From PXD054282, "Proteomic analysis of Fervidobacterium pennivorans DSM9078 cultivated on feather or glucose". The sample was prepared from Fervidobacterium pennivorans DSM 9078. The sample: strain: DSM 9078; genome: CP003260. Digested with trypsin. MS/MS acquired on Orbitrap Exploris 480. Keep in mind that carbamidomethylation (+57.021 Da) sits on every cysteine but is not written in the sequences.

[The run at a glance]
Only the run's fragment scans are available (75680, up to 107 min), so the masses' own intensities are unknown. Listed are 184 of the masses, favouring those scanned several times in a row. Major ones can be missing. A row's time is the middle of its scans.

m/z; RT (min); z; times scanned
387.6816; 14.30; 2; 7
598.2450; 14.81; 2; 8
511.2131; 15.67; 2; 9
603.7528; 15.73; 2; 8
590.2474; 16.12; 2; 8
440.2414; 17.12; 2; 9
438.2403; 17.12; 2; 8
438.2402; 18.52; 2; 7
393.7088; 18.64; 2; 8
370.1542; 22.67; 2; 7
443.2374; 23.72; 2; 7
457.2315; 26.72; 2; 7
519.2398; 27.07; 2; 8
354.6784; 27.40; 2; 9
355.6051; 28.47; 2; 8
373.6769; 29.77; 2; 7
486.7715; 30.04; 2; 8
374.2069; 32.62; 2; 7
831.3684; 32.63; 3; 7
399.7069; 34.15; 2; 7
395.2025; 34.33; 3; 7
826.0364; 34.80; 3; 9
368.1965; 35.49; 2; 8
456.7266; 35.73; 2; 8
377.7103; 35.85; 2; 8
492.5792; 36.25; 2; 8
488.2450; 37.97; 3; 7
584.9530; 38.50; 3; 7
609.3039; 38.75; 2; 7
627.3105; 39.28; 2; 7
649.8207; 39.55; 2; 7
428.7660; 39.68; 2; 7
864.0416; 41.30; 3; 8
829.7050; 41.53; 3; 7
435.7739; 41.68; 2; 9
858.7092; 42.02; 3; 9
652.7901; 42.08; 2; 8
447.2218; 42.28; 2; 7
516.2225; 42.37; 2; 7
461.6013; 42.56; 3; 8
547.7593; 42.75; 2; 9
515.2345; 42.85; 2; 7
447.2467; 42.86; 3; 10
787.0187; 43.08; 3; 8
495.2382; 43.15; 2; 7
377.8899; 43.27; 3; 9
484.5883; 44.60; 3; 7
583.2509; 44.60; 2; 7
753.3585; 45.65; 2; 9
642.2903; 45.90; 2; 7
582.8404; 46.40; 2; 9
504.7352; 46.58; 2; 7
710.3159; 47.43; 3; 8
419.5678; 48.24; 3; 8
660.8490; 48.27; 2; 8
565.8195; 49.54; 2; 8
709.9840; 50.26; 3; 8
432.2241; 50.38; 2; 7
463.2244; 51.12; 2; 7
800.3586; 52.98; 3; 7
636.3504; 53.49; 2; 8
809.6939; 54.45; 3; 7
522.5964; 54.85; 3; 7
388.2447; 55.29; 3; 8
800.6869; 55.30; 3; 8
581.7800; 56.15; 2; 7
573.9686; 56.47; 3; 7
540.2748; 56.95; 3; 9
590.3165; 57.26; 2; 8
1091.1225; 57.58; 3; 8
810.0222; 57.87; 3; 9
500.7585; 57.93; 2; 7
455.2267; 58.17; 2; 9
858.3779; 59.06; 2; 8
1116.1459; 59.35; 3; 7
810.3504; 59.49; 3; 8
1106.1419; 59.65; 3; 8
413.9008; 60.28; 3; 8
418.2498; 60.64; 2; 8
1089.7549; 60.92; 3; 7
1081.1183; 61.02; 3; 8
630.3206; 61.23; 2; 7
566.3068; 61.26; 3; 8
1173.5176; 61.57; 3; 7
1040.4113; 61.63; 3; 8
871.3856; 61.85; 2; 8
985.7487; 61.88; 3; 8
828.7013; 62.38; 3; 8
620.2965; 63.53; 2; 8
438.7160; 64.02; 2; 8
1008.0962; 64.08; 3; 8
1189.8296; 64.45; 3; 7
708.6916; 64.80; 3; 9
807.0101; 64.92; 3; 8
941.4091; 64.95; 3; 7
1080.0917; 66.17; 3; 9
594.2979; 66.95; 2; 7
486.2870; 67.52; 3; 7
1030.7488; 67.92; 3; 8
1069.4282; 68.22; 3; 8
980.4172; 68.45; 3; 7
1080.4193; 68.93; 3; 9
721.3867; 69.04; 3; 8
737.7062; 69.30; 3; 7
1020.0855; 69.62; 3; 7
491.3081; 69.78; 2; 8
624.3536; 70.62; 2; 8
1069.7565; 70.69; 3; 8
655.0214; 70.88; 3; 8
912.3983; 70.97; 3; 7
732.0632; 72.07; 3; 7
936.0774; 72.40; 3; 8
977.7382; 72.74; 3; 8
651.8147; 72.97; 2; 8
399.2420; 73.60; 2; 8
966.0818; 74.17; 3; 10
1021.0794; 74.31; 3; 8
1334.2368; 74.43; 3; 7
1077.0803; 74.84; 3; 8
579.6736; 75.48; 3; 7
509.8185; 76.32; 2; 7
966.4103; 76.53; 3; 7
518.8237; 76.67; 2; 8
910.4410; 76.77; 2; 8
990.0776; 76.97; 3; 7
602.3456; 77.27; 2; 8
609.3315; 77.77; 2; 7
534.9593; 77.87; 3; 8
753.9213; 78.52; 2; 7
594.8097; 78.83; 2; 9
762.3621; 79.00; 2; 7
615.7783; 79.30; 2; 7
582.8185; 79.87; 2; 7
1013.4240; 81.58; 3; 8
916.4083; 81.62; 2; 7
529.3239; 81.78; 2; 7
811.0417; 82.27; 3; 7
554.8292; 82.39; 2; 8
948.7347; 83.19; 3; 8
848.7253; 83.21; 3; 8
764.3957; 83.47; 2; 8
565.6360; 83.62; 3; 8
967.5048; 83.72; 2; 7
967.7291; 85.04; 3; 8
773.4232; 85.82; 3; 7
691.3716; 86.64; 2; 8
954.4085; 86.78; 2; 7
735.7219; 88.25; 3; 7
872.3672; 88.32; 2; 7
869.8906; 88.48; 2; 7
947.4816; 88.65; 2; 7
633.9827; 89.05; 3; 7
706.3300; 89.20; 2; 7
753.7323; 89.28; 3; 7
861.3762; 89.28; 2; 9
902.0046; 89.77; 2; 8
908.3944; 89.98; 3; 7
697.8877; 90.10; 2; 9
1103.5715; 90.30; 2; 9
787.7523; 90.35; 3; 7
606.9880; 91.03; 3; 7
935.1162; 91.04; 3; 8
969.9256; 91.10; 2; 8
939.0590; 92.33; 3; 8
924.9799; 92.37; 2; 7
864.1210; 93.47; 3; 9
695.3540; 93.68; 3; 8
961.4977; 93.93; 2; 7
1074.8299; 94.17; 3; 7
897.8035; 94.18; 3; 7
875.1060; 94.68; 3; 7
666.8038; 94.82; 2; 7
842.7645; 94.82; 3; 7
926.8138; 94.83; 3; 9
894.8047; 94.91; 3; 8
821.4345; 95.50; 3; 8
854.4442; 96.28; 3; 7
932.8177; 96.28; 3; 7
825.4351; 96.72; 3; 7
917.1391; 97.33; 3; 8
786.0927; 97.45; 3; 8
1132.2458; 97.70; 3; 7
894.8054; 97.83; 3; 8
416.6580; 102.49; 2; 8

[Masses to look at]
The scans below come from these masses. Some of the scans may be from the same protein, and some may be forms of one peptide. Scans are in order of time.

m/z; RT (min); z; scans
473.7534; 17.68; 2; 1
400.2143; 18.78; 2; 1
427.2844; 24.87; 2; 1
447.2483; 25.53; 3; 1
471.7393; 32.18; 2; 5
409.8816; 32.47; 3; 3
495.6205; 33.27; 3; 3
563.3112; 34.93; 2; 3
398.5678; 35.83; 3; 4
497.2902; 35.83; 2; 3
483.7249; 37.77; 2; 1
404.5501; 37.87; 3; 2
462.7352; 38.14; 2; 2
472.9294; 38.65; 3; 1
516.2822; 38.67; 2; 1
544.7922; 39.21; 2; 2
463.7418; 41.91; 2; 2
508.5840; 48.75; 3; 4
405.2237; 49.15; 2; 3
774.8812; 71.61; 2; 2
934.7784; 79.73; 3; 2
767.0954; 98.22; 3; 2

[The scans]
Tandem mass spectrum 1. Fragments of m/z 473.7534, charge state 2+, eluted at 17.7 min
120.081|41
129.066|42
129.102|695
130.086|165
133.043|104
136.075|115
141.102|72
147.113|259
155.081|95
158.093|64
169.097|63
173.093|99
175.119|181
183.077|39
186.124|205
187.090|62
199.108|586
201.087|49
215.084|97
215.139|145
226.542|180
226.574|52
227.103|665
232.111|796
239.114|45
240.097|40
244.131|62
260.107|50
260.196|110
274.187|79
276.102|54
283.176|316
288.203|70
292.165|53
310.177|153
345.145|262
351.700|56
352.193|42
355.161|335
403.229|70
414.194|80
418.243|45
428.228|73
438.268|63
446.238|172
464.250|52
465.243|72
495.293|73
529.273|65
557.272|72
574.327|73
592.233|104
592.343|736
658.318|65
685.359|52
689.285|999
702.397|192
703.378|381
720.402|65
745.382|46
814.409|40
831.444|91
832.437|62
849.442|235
Ion assignments: y1 +K at 147.113, y2 +Y at 310.177, y3 +K at 438.268, y4 +G at 495.293, y5 +P at 592.343, y6 +Q at 720.402, y7 +E at 849.442, b2 +PE at 227.103, b3 +Q at 355.161, y1-H2O at 129.102, y1-NH3 at 130.086, y2-H2O at 292.165, y6-NH3 at 703.378, y6-NH3++ at 352.193, y7-H2O at 831.444, a2 at 199.108, p-NH3++ at 465.243, internal PGK at 283.176, internal PGKY at 446.238, immonium Y at 136.075
Shortlist: {"PEQPGKYK": "99%"}
Source protein: Hydroxylamine reductase (hcp, H9UDV4)

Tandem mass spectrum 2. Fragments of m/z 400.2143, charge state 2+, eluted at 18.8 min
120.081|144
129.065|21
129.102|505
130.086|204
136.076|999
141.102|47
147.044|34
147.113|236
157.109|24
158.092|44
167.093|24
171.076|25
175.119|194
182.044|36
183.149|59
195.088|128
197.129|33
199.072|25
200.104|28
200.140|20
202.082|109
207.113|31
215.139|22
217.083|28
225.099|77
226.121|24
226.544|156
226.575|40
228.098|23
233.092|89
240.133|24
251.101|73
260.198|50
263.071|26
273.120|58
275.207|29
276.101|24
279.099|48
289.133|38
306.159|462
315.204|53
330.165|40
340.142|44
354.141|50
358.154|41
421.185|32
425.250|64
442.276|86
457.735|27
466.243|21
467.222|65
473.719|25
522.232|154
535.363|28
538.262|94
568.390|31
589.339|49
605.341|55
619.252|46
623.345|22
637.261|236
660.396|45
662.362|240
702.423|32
Ion assignments: y1 +R at 175.119, y4 +PGL at 442.276, y5 +Y at 605.341, y6 +G at 662.362, b2 +HG at 195.088, b3 +Y at 358.154, y1-H2O at 157.109, y1-NH3 at 158.092, y4-NH3 at 425.250, b3-H2O at 340.142, a2 at 167.093, immonium Y at 136.076
Shortlist: {"HGYPGLR": "90%"}
Source protein: Hydroxylamine reductase (hcp, H9UDV4)

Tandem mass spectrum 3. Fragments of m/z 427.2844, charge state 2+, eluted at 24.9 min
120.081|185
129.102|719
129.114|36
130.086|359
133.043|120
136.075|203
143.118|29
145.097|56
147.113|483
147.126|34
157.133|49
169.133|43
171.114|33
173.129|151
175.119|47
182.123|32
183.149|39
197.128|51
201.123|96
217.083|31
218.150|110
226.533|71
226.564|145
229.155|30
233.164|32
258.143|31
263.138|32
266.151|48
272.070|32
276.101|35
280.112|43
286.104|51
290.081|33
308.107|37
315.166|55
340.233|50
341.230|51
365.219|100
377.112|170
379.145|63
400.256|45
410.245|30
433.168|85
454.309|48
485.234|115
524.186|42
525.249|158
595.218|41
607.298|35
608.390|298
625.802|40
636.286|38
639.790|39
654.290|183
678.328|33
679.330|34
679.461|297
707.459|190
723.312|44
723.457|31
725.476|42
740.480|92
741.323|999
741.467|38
Ion assignments: y1 +K at 147.113, y4 +PGV at 400.256, y7 +ARL at 740.480, b3 +IAR at 341.230, b4 +L at 454.309, b6 +PG at 608.390, b7 +V at 707.459, y1-H2O at 129.102, y1-NH3 at 130.086, y2-NH3 at 229.155, y7-NH3 at 723.457, a2 at 157.133, a7 at 679.461, immonium R at 129.114
Shortlist: {"IARLPGVK": "95%"}
Source protein: Hydroxylamine reductase (hcp, H9UDV4)

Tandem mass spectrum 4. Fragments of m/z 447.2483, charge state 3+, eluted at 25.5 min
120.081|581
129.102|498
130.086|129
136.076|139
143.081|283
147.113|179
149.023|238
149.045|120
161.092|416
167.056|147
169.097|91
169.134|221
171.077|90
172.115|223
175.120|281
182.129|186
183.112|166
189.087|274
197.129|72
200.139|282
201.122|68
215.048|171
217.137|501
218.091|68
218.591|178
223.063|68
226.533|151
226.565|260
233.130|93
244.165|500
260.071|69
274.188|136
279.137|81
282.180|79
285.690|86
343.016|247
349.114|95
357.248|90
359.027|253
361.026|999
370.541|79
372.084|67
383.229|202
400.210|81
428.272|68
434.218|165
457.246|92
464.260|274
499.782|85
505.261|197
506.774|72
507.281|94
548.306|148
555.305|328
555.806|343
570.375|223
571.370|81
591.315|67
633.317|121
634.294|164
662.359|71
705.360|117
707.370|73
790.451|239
Ion assignments: y1 +K at 147.113, y5 at 570.375, y5++ at 285.690, y7 +GY at 790.451, y8++ +H at 464.260, y9++ +A at 499.782, y10++ +P at 548.306, b8++ at 434.218, y1-H2O at 129.102, y1-NH3 at 130.086, y3-NH3++ at 200.139, a2 at 217.137, immonium Y at 136.076
Shortlist: {"MLPAHGYPGLRK": "99%"}
Source protein: Hydroxylamine reductase (hcp, H9UDV4)

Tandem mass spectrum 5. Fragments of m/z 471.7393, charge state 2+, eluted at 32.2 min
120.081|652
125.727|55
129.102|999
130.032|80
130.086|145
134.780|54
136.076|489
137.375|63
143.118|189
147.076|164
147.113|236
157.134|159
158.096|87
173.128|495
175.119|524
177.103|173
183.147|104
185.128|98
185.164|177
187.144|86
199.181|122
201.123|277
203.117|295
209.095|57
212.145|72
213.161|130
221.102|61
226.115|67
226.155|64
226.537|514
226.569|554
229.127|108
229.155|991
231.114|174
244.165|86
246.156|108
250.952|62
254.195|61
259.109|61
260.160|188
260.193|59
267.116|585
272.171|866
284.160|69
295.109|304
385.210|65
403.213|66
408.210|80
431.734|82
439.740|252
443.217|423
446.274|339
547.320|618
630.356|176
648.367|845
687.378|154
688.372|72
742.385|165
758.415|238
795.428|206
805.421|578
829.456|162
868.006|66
Ion assignments: y1 +R at 175.119, y2 +A at 246.156, y4 +SI at 446.274, y5 +T at 547.320, y6 +T at 648.367, y7 +F at 795.428, b2 +M[+15.9949]F at 295.109, y2-NH3 at 229.127, y6-H2O at 630.356, b2-CH4SO at 231.114, a2 at 267.116, p-CH4SO++ at 439.740, immonium F at 120.081
Shortlist: {"M[+15.9949]FTTSIAR": "99%"}
Source protein: Hydroxylamine reductase (hcp, H9UDV4)

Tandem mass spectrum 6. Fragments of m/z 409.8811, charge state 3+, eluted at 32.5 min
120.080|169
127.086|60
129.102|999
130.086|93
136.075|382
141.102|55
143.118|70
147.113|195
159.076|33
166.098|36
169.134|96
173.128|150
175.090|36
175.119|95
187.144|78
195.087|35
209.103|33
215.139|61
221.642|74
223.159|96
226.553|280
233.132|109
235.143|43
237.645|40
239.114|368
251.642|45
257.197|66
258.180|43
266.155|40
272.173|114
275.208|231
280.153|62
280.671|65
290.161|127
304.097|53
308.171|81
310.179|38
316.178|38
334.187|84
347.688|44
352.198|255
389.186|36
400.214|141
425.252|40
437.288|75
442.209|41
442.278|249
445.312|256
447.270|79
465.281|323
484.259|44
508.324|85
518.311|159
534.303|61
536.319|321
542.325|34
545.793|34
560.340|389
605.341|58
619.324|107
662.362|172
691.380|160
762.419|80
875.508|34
Compared with scan 2, the neutral mass is about 428.21 Da heavier. The peaks in common include scan 2's y1, y4, y5 and y6.
Ion assignments: y1 +R at 175.119, y4 +PGL at 442.278, y4++ at 221.642, y5 +Y at 605.341, y6 +G at 662.362, y7++ +H at 400.214, y9++ +PA at 484.259, b8++ at 442.209, y4-NH3 at 425.252, a2 at 233.132, immonium Y at 136.075
Shortlist: {"M[+15.9949]LPAHGYPGLR": "90%"}
Source protein: Hydroxylamine reductase (hcp, H9UDV4)

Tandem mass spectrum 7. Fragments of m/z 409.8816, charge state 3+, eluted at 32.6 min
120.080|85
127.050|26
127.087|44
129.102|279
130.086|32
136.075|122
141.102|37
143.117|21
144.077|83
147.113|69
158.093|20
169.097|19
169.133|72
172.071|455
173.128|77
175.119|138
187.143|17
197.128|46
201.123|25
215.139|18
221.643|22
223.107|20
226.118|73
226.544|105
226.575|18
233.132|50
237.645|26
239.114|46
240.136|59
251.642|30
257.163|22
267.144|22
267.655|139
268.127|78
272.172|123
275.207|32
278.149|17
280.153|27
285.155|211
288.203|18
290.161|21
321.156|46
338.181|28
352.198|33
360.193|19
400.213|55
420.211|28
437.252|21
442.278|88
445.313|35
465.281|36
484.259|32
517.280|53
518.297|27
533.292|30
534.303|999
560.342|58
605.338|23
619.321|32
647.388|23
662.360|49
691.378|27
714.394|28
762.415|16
Same precursor as scan 6 and at about the same time. Shared peaks include that scan's y1, y4, y4++, y5, y6, y7++ and y9++.
Ion assignments: y1 +R at 175.119, y2 +L at 288.203, y4 +PG at 442.278, y4++ at 221.643, y5 +Y at 605.338, y6 +G at 662.360, y7++ +H at 400.213, y9++ +PA at 484.259, y1-NH3 at 158.093, b2-CH4SO at 197.128, a2 at 233.132, immonium Y at 136.075
Shortlist: {"M[+15.9949]LPAHGYPGLR": "90%"}
Source protein: Hydroxylamine reductase (hcp, H9UDV4)

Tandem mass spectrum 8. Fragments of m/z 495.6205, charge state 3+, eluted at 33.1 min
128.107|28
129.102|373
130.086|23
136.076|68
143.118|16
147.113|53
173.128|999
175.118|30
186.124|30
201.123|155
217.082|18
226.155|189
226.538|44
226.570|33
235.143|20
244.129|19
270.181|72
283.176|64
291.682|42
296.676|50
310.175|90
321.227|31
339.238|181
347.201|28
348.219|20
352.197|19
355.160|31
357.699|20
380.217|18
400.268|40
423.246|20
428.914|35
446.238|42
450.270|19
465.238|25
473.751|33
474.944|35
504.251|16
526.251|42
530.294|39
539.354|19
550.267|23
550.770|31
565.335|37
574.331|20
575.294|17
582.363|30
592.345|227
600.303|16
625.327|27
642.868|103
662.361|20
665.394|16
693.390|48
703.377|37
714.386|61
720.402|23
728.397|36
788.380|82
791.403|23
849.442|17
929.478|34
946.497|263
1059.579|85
Compared with scan 1, the neutral mass is about 538.35 Da heavier. Shared peaks include scan 1's y1, y2, y5, y6 and y7.
Ion assignments: y1 +K at 147.113, y2 +Y at 310.175, y5 +PGK at 592.345, y5++ at 296.676, y6 +Q at 720.402, y7 +E at 849.442, y8 +P at 946.497, y8++ at 473.751, y9 +L at 1059.579, y9++ at 530.294, y11++ +PK at 642.868, y11+++ at 428.914, b2 +SL at 201.123, b5 +PKL at 539.354, b5++ at 270.181, y1-H2O at 129.102, y1-NH3 at 130.086, y6-NH3 at 703.377, y8-NH3 at 929.478, y8-NH3++ at 465.238, a2 at 173.128, internal GK at 186.124, internal PK at 226.155, internal PGK at 283.176, internal LPK at 339.238, internal PEQ at 355.160, internal PGKY at 446.238, internal PKLPE at 565.335, internal PKLPEQ at 693.390, immonium Y at 136.076
Shortlist: {"SLPKLPEQPGKYK": "99%"}
Source protein: Hydroxylamine reductase (hcp, H9UDV4)

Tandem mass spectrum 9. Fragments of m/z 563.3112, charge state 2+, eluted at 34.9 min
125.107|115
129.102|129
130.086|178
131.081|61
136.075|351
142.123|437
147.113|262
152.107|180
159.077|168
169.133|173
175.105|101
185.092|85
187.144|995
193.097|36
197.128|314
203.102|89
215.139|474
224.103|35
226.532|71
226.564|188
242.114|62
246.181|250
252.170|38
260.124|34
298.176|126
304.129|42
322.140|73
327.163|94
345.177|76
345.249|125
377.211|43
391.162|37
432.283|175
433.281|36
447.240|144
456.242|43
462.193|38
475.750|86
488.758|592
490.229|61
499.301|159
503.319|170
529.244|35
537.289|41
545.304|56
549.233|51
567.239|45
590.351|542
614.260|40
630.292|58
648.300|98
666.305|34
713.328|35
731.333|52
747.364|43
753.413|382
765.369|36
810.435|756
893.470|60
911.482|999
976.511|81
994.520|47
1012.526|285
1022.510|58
Ion assignments: y1 +K at 147.113, y2 +V at 246.181, y3 +V at 345.249, y4 +S at 432.283, y5 +A at 503.319, y6 +S at 590.351, y7 +Y at 753.413, y7++ at 377.211, y8 +G at 810.435, y9 +T at 911.482, y9++ at 456.242, y10 +T at 1012.526, b2 +LT at 215.139, y1-H2O at 129.102, y1-NH3 at 130.086, y9-H2O at 893.470, y9-H2O++ at 447.240, y10-H2O at 994.520, b2-H2O at 197.128, b3-H2O at 298.176, a2 at 187.144, internal TG-CO at 131.081, internal TG at 159.077, internal TT-H2O at 185.092, internal TT at 203.102, internal TTG-H2O at 242.114, internal TTG at 260.124, internal TGY-H2O at 304.129, internal TGY at 322.140, internal SASV at 345.177, immonium Y at 136.075
Shortlist: {"LTTGYSASVVK": "99%"}
Source protein: Hydroxylamine reductase (hcp, H9UDV4)

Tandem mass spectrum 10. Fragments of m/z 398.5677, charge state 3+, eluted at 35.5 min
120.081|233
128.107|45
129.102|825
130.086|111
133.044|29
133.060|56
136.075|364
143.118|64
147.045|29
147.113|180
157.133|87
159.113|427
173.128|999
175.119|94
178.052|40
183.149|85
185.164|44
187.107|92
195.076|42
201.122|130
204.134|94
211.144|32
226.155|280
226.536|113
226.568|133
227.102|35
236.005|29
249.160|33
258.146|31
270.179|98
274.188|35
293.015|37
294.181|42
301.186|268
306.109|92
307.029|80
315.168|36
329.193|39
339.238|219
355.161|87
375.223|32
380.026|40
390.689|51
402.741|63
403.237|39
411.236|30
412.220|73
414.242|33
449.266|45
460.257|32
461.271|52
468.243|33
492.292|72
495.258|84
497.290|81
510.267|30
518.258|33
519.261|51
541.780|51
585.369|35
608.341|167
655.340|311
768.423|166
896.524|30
Against scan 8, this peptide measures about 291.16 Da lighter. The peaks in common include scan 8's b2, b5++ and y1. Shifted by that mass, divided by the ion's charge: scan 8's y5 to 301.186 (y3 here), y8 to 655.340 (y6 here), y9 to 768.423 (y7 here), y11++ to 497.290 (y9++ here).
Ion assignments: y1 +K at 147.113, y2 +G at 204.134, y3 +P at 301.186, y6 +PEQ at 655.340, y7 +L at 768.423, y8 +K at 896.524, y9++ +P at 497.290, b2 +SL at 201.122, b5++ +PKL at 270.179, y1-H2O at 129.102, y1-NH3 at 130.086, y2-NH3 at 187.107, y4-H2O at 411.236, y4-NH3 at 412.220, a2 at 173.128, internal LPK at 339.238, internal PEQ at 355.161, internal LPEQ at 468.243
Shortlist: {"SLPKLPEQPGK": "99%"}
Source protein: Hydroxylamine reductase (hcp, H9UDV4)

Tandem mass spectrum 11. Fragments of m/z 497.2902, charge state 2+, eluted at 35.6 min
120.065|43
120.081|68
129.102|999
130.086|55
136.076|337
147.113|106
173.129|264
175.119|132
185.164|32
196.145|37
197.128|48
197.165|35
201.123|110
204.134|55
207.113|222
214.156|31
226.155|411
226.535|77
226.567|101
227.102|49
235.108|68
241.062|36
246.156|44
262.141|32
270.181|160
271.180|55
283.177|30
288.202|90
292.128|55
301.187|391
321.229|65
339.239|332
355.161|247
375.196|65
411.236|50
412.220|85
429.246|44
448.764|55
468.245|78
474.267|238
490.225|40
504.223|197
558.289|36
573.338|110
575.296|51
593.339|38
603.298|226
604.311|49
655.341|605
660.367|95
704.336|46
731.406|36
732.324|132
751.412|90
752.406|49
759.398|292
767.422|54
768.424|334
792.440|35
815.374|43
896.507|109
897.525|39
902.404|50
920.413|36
Against scan 10, the neutral mass is about 200.12 Da lighter. Recurring here: that scan's y1, y2, y3, y6 and y7.
Ion assignments: y1 +K at 147.113, y2 +G at 204.134, y3 +P at 301.187, y4 +Q at 429.246, y5 +E at 558.289, y6 +P at 655.341, y7 +L at 768.424, y8++ +K at 448.764, b2 +PK at 226.155, b3 +L at 339.239, y1-H2O at 129.102, y1-NH3 at 130.086, y3-H2O at 283.177, y4-H2O at 411.236, y4-NH3 at 412.220, b3-H2O at 321.229, internal PEQ at 355.161, internal LPEQ at 468.245
Shortlist: {"PKLPEQPGK": "99%"}
Source protein: Hydroxylamine reductase (hcp, H9UDV4)

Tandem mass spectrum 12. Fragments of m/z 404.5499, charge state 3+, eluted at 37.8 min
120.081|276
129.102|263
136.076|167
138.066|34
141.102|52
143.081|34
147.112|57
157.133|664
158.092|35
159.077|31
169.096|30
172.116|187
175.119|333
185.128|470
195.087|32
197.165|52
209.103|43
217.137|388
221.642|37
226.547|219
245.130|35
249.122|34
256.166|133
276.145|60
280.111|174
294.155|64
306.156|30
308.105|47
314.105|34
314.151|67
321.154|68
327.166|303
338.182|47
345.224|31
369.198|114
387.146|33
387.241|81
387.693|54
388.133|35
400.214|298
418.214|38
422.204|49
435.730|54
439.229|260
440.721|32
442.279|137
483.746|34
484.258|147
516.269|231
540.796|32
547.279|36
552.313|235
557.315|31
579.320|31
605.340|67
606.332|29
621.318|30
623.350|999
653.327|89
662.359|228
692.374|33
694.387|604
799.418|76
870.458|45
Compared with scan 6, the neutral mass is about 15.99 Da lighter. Shared peaks include that scan's y1, y4, y4++, y5, y6, y7++ and y9++.
Ion assignments: y1 +R at 175.119, y3 +GL at 345.224, y4 +P at 442.279, y4++ at 221.642, y5 +Y at 605.340, y6 +G at 662.359, y7 +H at 799.418, y7++ at 400.214, y8 +A at 870.458, y8++ at 435.730, y9++ +P at 484.258, y10++ +L at 540.796, b2 +ML at 245.130, y1-NH3 at 158.092, a2 at 217.137, internal PAH at 306.156, immonium Y at 136.076
Shortlist: {"MLPAHGYPGLR": "99%"}
Source protein: Hydroxylamine reductase (hcp, H9UDV4)

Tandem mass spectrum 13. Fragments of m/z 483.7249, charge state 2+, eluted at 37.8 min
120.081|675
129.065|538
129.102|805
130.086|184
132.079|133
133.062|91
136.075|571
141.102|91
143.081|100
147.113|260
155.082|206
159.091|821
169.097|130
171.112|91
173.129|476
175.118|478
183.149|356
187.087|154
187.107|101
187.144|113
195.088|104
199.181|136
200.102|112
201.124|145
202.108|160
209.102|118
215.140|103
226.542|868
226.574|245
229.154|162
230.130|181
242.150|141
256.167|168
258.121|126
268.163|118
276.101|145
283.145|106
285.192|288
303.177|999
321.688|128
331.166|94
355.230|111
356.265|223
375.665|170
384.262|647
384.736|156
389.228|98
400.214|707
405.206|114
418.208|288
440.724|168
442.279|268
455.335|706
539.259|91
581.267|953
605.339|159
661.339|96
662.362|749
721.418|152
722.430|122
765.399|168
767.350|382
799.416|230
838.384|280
Ion assignments: y1 +R at 175.118, y2 +Q at 303.177, y3 +D at 418.208, y4 +Y at 581.267, y5 +W at 767.350, y6 +A at 838.384, b2 +GA at 129.065, b3 +A at 200.102, y5-NH3++ at 375.665, immonium Y at 136.075, immonium W at 159.091
Shortlist: {"GAAWYDQR": "99%"}
Source protein: Hydroxylamine reductase (hcp, H9UDV4)

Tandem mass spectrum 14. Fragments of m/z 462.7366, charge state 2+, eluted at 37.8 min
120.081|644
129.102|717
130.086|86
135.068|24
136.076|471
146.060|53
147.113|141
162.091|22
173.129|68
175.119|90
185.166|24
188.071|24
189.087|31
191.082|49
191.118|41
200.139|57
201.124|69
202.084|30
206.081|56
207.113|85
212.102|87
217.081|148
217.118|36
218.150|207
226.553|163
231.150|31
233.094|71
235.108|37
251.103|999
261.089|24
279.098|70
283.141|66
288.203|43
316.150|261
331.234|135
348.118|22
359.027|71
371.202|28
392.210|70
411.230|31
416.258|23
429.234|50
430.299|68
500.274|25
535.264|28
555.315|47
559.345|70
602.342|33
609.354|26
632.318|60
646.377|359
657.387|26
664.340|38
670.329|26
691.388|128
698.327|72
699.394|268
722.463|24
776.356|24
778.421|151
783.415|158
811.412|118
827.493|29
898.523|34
Ion assignments: y1 +K at 147.113, y2 +A at 218.150, y3 +I at 331.234, y4 +V at 430.299, y5 +E at 559.345, y6 +S at 646.377, b2 +DY at 279.098, y1-H2O at 129.102, y1-NH3 at 130.086, y2-H2O at 200.139, y2-NH3 at 201.124, b2-H2O at 261.089, b3-H2O at 348.118, a2 at 251.103, internal SEV at 316.150, internal SEVI at 429.234, immonium Y at 136.076
Shortlist: {"DYSEVIAK": "99%"}
Source protein: Hydroxylamine reductase (hcp, H9UDV4)

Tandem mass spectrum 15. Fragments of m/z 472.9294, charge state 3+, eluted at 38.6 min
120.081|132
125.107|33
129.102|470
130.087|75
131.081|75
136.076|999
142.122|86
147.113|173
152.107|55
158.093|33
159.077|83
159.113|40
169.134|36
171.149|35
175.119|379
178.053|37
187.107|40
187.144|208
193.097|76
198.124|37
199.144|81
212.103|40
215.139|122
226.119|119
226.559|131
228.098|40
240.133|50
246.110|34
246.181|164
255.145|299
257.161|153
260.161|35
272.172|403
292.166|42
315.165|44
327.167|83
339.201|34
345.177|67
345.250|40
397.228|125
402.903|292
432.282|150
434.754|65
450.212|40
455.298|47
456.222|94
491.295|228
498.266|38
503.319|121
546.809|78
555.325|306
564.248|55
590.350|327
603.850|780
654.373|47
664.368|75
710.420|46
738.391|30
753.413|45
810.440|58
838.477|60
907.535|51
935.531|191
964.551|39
Relative to scan 9, this peptide measures about 291.16 Da heavier. Recurring here: that scan's y1, y2, y3, y4, y5, y6, y7 and y8.
Ion assignments: y1 +K at 147.113, y2 +V at 246.181, y3 +V at 345.250, y4 +S at 432.282, y5 +A at 503.319, y6 +S at 590.350, y7 +Y at 753.413, y8 +G at 810.440, b2 +YK at 292.166, b6 at 664.368, y1-H2O at 129.102, y1-NH3 at 130.087, internal SAS-H2O at 228.098, internal SAS at 246.110, internal SASV at 345.177, immonium Y at 136.076
Shortlist: {"YKLTTGYSASVVK": "99%"}
Source protein: Hydroxylamine reductase (hcp, H9UDV4)

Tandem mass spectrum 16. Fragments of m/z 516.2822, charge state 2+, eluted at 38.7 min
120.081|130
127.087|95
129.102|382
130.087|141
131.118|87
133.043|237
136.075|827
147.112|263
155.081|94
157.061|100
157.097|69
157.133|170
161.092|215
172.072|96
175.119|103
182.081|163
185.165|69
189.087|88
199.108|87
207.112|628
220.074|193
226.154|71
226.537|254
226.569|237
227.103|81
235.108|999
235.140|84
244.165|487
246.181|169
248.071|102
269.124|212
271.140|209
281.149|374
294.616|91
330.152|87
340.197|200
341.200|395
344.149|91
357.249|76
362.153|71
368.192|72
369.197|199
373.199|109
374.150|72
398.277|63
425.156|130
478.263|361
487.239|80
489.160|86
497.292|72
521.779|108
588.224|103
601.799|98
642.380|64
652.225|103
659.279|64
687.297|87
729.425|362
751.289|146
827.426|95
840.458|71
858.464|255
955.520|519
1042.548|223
Ion assignments: y1 +K at 147.112, y2 +P at 244.165, y3 +L at 357.249, y6 +CVL at 729.425, b2 +TS at 189.087, y1-H2O at 129.102, y1-NH3 at 130.087, y2-H2O at 226.154, a2 at 161.092, immonium C(cam) at 133.043
Shortlist: {"TSNCVLLPK": "40%", "TSNCVLIPK": "40%", "another sequence or form": "20%"}
These differ only by I and L, which have the same mass.
Source protein: Hydroxylamine reductase (hcp, H9UDV4)

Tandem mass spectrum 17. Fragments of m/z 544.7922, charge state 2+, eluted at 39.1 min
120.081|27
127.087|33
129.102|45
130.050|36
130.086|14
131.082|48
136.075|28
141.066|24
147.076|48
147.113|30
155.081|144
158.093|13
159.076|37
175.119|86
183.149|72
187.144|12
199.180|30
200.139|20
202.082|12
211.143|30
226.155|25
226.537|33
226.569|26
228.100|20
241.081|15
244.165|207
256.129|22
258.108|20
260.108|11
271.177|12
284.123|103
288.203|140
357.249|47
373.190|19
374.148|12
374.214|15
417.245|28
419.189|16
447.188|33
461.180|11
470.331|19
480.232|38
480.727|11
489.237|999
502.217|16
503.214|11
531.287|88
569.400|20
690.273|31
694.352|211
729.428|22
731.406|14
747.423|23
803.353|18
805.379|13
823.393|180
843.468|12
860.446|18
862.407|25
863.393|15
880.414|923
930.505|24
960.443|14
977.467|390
Ion assignments: y1 +K at 147.113, y2 +P at 244.165, y3 +L at 357.249, y4 +L at 470.331, y5 +V at 569.400, y6 +C at 729.428, y7 +N at 843.468, y8 +S at 930.505, b2 +GT at 159.076, y1-H2O at 129.102, y1-NH3 at 130.086, y2-H2O at 226.155, b2-H2O at 141.066, b3-H2O at 228.100, a2 at 131.082
Shortlist: {"GTSNCVLLPK": "45%", "GTSNCVLIPK": "45%"}
These differ only by I and L, which have the same mass.
Source protein: Hydroxylamine reductase (hcp, H9UDV4)

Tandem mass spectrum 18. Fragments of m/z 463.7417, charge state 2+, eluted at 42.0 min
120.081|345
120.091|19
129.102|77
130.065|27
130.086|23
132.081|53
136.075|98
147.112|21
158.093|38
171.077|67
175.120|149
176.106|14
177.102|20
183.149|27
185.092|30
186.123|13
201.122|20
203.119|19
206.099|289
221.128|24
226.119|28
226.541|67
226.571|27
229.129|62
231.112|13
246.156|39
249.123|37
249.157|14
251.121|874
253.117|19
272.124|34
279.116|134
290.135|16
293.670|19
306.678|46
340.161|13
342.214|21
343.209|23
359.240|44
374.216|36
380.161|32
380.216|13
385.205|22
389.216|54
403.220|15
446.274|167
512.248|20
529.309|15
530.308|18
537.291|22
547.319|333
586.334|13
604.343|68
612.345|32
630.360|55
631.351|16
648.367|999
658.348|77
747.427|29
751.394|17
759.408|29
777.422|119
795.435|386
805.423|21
Compared with scan 5, this peptide measures about 16.00 Da lighter. The peaks in common include that scan's y1, y2, y4, y5, y6 and y7. Moved by the same mass: that scan's b2 to 279.116.
Ion assignments: y1 +R at 175.120, y2 +A at 246.156, y3 +I at 359.240, y4 +S at 446.274, y5 +T at 547.319, y6 +T at 648.367, y7 +F at 795.435, b2 +MF at 279.116, b3 +T at 380.161, y1-NH3 at 158.093, y2-NH3 at 229.129, y3-NH3 at 342.214, y5-H2O at 529.309, y6-H2O at 630.360, y7-H2O at 777.422, y7-H2O++ at 389.216, a2 at 251.121, internal SI at 201.122, internal FT-CO at 221.128, internal FT-H2O at 231.112, internal FT at 249.123, internal TTS-H2O at 272.124, internal TTS at 290.135, internal TTSI at 403.220, immonium F at 120.081
Shortlist: {"MFTTSIAR": "99%"}
Source protein: Hydroxylamine reductase (hcp, H9UDV4)

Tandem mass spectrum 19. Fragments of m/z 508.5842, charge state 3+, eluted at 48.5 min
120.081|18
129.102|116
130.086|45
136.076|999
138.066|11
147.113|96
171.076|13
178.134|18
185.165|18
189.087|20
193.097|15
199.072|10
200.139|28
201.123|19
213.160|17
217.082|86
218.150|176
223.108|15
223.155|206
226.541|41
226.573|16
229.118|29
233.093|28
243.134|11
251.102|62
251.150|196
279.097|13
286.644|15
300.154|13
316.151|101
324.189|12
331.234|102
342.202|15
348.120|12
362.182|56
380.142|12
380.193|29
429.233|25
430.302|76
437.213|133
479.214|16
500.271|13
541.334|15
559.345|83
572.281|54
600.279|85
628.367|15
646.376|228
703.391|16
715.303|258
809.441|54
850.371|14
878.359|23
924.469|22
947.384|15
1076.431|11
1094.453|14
Against scan 14, the neutral mass is about 599.27 Da heavier. Recurring here: scan 14's y1, y2, y3, y4, y5 and y6. Shifted by that mass: that scan's b2 to 878.359 (b7 here).
Ion assignments: y1 +K at 147.113, y2 +A at 218.150, y3 +I at 331.234, y4 +V at 430.302, y5 +E at 559.345, y6 +S at 646.376, y7 +Y at 809.441, y8 +D at 924.469, b2 +HI at 251.150, b3 +E at 380.193, b4 +G at 437.213, b5 +Y at 600.279, b6 +D at 715.303, b7 +Y at 878.359, y1-H2O at 129.102, y1-NH3 at 130.086, y2-H2O at 200.139, y2-NH3 at 201.123, y5-H2O at 541.334, y6-H2O at 628.367, b3-H2O at 362.182, b8-H2O at 947.384, b9-H2O at 1076.431, a2 at 223.155, a5 at 572.281, a7 at 850.371, internal VI-CO at 185.165, internal SE-CO at 189.087, internal SE-H2O at 199.072, internal VI at 213.160, internal SE at 217.082, internal YS-CO at 223.108, internal EV at 229.118, internal YS-H2O at 233.093, internal IE at 243.134, internal YS at 251.102, internal YD at 279.097, internal IEG at 300.154, internal SEV at 316.151, internal EVI-H2O at 324.189, internal EVI at 342.202, internal YSE at 380.142, internal SEVI at 429.233, internal YSEV at 479.214, immonium Y at 136.076
Shortlist: {"HIEGYDYSEVIAK": "99%"}
Source protein: Hydroxylamine reductase (hcp, H9UDV4)

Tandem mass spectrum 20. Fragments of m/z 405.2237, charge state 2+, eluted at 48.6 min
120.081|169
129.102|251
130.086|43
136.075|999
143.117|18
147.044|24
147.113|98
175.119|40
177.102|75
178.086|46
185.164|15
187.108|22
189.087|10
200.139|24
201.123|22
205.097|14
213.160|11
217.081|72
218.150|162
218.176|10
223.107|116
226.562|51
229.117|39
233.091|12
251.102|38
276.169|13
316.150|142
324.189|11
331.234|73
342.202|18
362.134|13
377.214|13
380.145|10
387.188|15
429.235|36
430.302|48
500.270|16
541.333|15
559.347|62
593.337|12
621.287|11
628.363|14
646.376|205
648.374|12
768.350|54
Against scan 14, the neutral mass is about 115.03 Da lighter. Shared peaks include that scan's y1, y2, y3, y4, y5 and y6.
Ion assignments: y1 +K at 147.113, y2 +A at 218.150, y3 +I at 331.234, y4 +V at 430.302, y5 +E at 559.347, y6 +S at 646.376, b2 +YS at 251.102, b3 +E at 380.145, y1-H2O at 129.102, y1-NH3 at 130.086, y2-H2O at 200.139, y2-NH3 at 201.123, y5-H2O at 541.333, y6-H2O at 628.363, b2-H2O at 233.091, b3-H2O at 362.134, a2 at 223.107, internal VI-CO at 185.164, internal SE-CO at 189.087, internal VI at 213.160, internal SE at 217.081, internal EV at 229.117, internal SEV at 316.150, internal EVI-H2O at 324.189, internal EVI at 342.202, internal SEVI at 429.235, immonium Y at 136.075
Shortlist: {"YSEVIAK": "80%", "YSEIVAK": "15%"}
Another sequence also explains some of the peaks.
Source protein: Hydroxylamine reductase (hcp, H9UDV4), if the peptide is right

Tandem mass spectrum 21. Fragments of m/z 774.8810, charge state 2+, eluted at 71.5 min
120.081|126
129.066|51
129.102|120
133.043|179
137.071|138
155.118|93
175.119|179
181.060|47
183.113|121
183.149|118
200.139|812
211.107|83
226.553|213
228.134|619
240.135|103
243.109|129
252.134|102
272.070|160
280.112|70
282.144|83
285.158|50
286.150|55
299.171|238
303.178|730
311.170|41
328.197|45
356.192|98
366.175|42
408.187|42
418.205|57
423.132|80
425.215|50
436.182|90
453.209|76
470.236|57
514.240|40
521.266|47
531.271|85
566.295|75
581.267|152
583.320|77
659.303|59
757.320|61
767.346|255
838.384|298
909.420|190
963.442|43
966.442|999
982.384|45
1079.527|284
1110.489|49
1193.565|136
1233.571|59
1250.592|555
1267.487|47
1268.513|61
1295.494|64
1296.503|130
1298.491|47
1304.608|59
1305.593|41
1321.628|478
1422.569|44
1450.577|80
Compared with scan 13, this peptide measures about 582.31 Da heavier. Recurring here: that scan's y1, y2, y3, y4, y5 and y6.
Ion assignments: y1 +R at 175.119, y2 +Q at 303.178, y3 +D at 418.205, y4 +Y at 581.267, y5 +W at 767.346, y6 +A at 838.384, y7 +A at 909.420, y8 +G at 966.442, y9 +L at 1079.527, y10 +N at 1193.565, y11 +G at 1250.592, y12 +A at 1321.628, b2 +NL at 228.134, b3 +A at 299.171, b4 +G at 356.192, b5 +N at 470.236, b6 +L at 583.320, y2-NH3 at 286.150, y11-NH3 at 1233.571, y12-NH3 at 1304.608, b2-NH3 at 211.107, b3-NH3 at 282.144, b5-NH3 at 453.209, b6-NH3 at 566.295, a2 at 200.139, a4 at 328.197, internal AG at 129.066, internal AGN at 243.109, internal GNL at 285.158
Shortlist: {"NLAGNLGAAWYDQR": "99%"}
Source protein: Hydroxylamine reductase (hcp, H9UDV4)

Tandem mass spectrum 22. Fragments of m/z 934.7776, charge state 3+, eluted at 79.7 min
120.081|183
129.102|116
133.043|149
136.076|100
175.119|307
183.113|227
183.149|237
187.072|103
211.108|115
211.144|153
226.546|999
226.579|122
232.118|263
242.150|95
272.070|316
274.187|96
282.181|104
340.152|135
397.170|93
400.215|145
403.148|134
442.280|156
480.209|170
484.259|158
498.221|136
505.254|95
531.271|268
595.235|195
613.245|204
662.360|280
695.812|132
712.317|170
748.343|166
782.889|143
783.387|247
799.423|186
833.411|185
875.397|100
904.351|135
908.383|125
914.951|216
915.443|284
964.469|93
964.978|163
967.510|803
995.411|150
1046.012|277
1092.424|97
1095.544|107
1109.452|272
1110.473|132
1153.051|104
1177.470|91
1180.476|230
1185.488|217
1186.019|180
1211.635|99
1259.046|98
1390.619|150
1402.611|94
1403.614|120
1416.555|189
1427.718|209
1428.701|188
Relative to scan 12, the neutral mass is about 1590.68 Da heavier. Recurring here: that scan's y1, y4, y6, y7, y7++ and y9++.
Ion assignments: y1 +R at 175.119, y4 +PGL at 442.280, y6 +GY at 662.360, y7 +H at 799.423, y7++ at 400.215, y9 +PA at 967.510, y9++ at 484.259, y11 +ML at 1211.635, y13 +SE at 1427.718, y14++ +H at 782.889, y15++ +T at 833.411, y16++ +Y at 914.951, y17++ +V at 964.469, y18++ +Y at 1046.012, y19++ +V at 1095.544, y20++ +D at 1153.051, b2 +[-17.0265]-QV at 211.108, b3 +E at 340.152, b4 +G at 397.170, b5 +T at 498.221, b6 +D at 613.245, b7 +V at 712.317, b5-H2O at 480.209, b6-H2O at 595.235, a2 at 183.113, internal LP-CO at 183.149, internal EG at 187.072, internal LP at 211.144, internal LPA at 282.181, internal EGTD at 403.148, immonium Y at 136.076, y14++ isotope at 783.387, y17++ isotope at 964.978
Shortlist: {"[-17.0265]-QVEGTDVYVYTHSEMLPAHGYPGLR": "99%"}
Source protein: Hydroxylamine reductase (hcp, H9UDV4)

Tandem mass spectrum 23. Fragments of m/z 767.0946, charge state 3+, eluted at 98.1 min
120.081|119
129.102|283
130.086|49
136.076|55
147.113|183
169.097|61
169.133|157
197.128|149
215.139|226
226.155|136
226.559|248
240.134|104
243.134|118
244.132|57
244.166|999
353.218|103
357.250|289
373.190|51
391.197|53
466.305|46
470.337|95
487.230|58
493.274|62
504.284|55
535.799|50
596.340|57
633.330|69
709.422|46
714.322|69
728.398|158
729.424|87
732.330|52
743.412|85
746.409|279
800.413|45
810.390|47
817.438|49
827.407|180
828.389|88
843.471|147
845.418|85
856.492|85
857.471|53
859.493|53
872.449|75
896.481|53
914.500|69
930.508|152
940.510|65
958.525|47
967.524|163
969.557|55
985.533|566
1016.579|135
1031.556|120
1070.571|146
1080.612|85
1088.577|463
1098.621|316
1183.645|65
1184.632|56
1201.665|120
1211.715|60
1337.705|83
Ion assignments: y1 +K at 147.113, y2 +P at 244.166, y3 +L at 357.250, y4 +L at 470.337, y8 at 930.508, y9 +T at 1031.556, y10 +G at 1088.577, y11 +L at 1201.665, b2 +EL at 243.134, b5 +FDK at 633.330, b6 +I at 746.409, b8 +PA at 914.500, b9 +A at 985.533, b9++ at 493.274, b10 +I at 1098.621, b11 +L at 1211.715, y1-H2O at 129.102, y1-NH3 at 130.086, y2-H2O at 226.155, y10-H2O at 1070.571, y11-H2O at 1183.645, y11-NH3 at 1184.632, b6-H2O at 728.398, b8-H2O at 896.481, b9-H2O at 967.524, b10-H2O at 1080.612, a2 at 215.139, internal PA at 169.097, internal PAA at 240.134, internal IPAA at 353.218, internal CVL at 373.190, internal FDK at 391.197, internal PAAIL at 466.305, internal NCVL at 487.230, internal LFDK at 504.284, immonium F at 120.081
Shortlist: {"ELFDKIPAAILGTSNCVLLPK": "50%", "ELFDKIPAAILGTSNCVLIPK": "50%"}
These differ only by I and L, which have the same mass.
Source protein: Hydroxylamine reductase (hcp, H9UDV4)

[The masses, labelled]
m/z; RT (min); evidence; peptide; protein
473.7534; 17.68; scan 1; PEQPGKYK; hcp
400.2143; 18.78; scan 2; HGYPGLR; hcp
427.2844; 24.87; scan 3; IARLPGVK; hcp
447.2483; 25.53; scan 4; MLPAHGYPGLRK; hcp
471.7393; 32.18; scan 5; M[+15.9949]FTTSIAR; hcp
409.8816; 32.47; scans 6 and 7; M[+15.9949]LPAHGYPGLR; hcp
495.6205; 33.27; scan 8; SLPKLPEQPGKYK; hcp
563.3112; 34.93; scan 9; LTTGYSASVVK; hcp
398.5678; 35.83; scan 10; SLPKLPEQPGK; hcp
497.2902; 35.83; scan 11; PKLPEQPGK; hcp
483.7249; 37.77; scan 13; GAAWYDQR; hcp
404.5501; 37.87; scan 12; MLPAHGYPGLR; hcp
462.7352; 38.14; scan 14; DYSEVIAK; hcp
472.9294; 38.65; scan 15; YKLTTGYSASVVK; hcp
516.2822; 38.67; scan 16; TSNCVLLPK (I or L uncertain); hcp
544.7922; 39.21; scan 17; GTSNCVLLPK (I or L uncertain); hcp
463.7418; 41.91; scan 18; MFTTSIAR; hcp
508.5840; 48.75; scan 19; HIEGYDYSEVIAK; hcp
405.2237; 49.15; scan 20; YSEVIAK (uncertain); hcp, if the peptide is right
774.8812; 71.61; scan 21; NLAGNLGAAWYDQR; hcp
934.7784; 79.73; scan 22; [-17.0265]-QVEGTDVYVYTHSEMLPAHGYPGLR; hcp
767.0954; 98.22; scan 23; ELFDKIPAAILGTSNCVLLPK (I or L uncertain); hcp

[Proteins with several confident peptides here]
- Scans 1, 2, 3, 4, 5, 6, 7, 8, 9, 10, 11, 12, 13, 14, 15, 16, 17, 18, 19, 21, 22 and 23: 19 peptides of Hydroxylamine reductase (hcp, H9UDV4). These scans cover residues 144-169, 172-206, 213-238 and 241-264 of its 433 residues. Scan 20 may belong here too.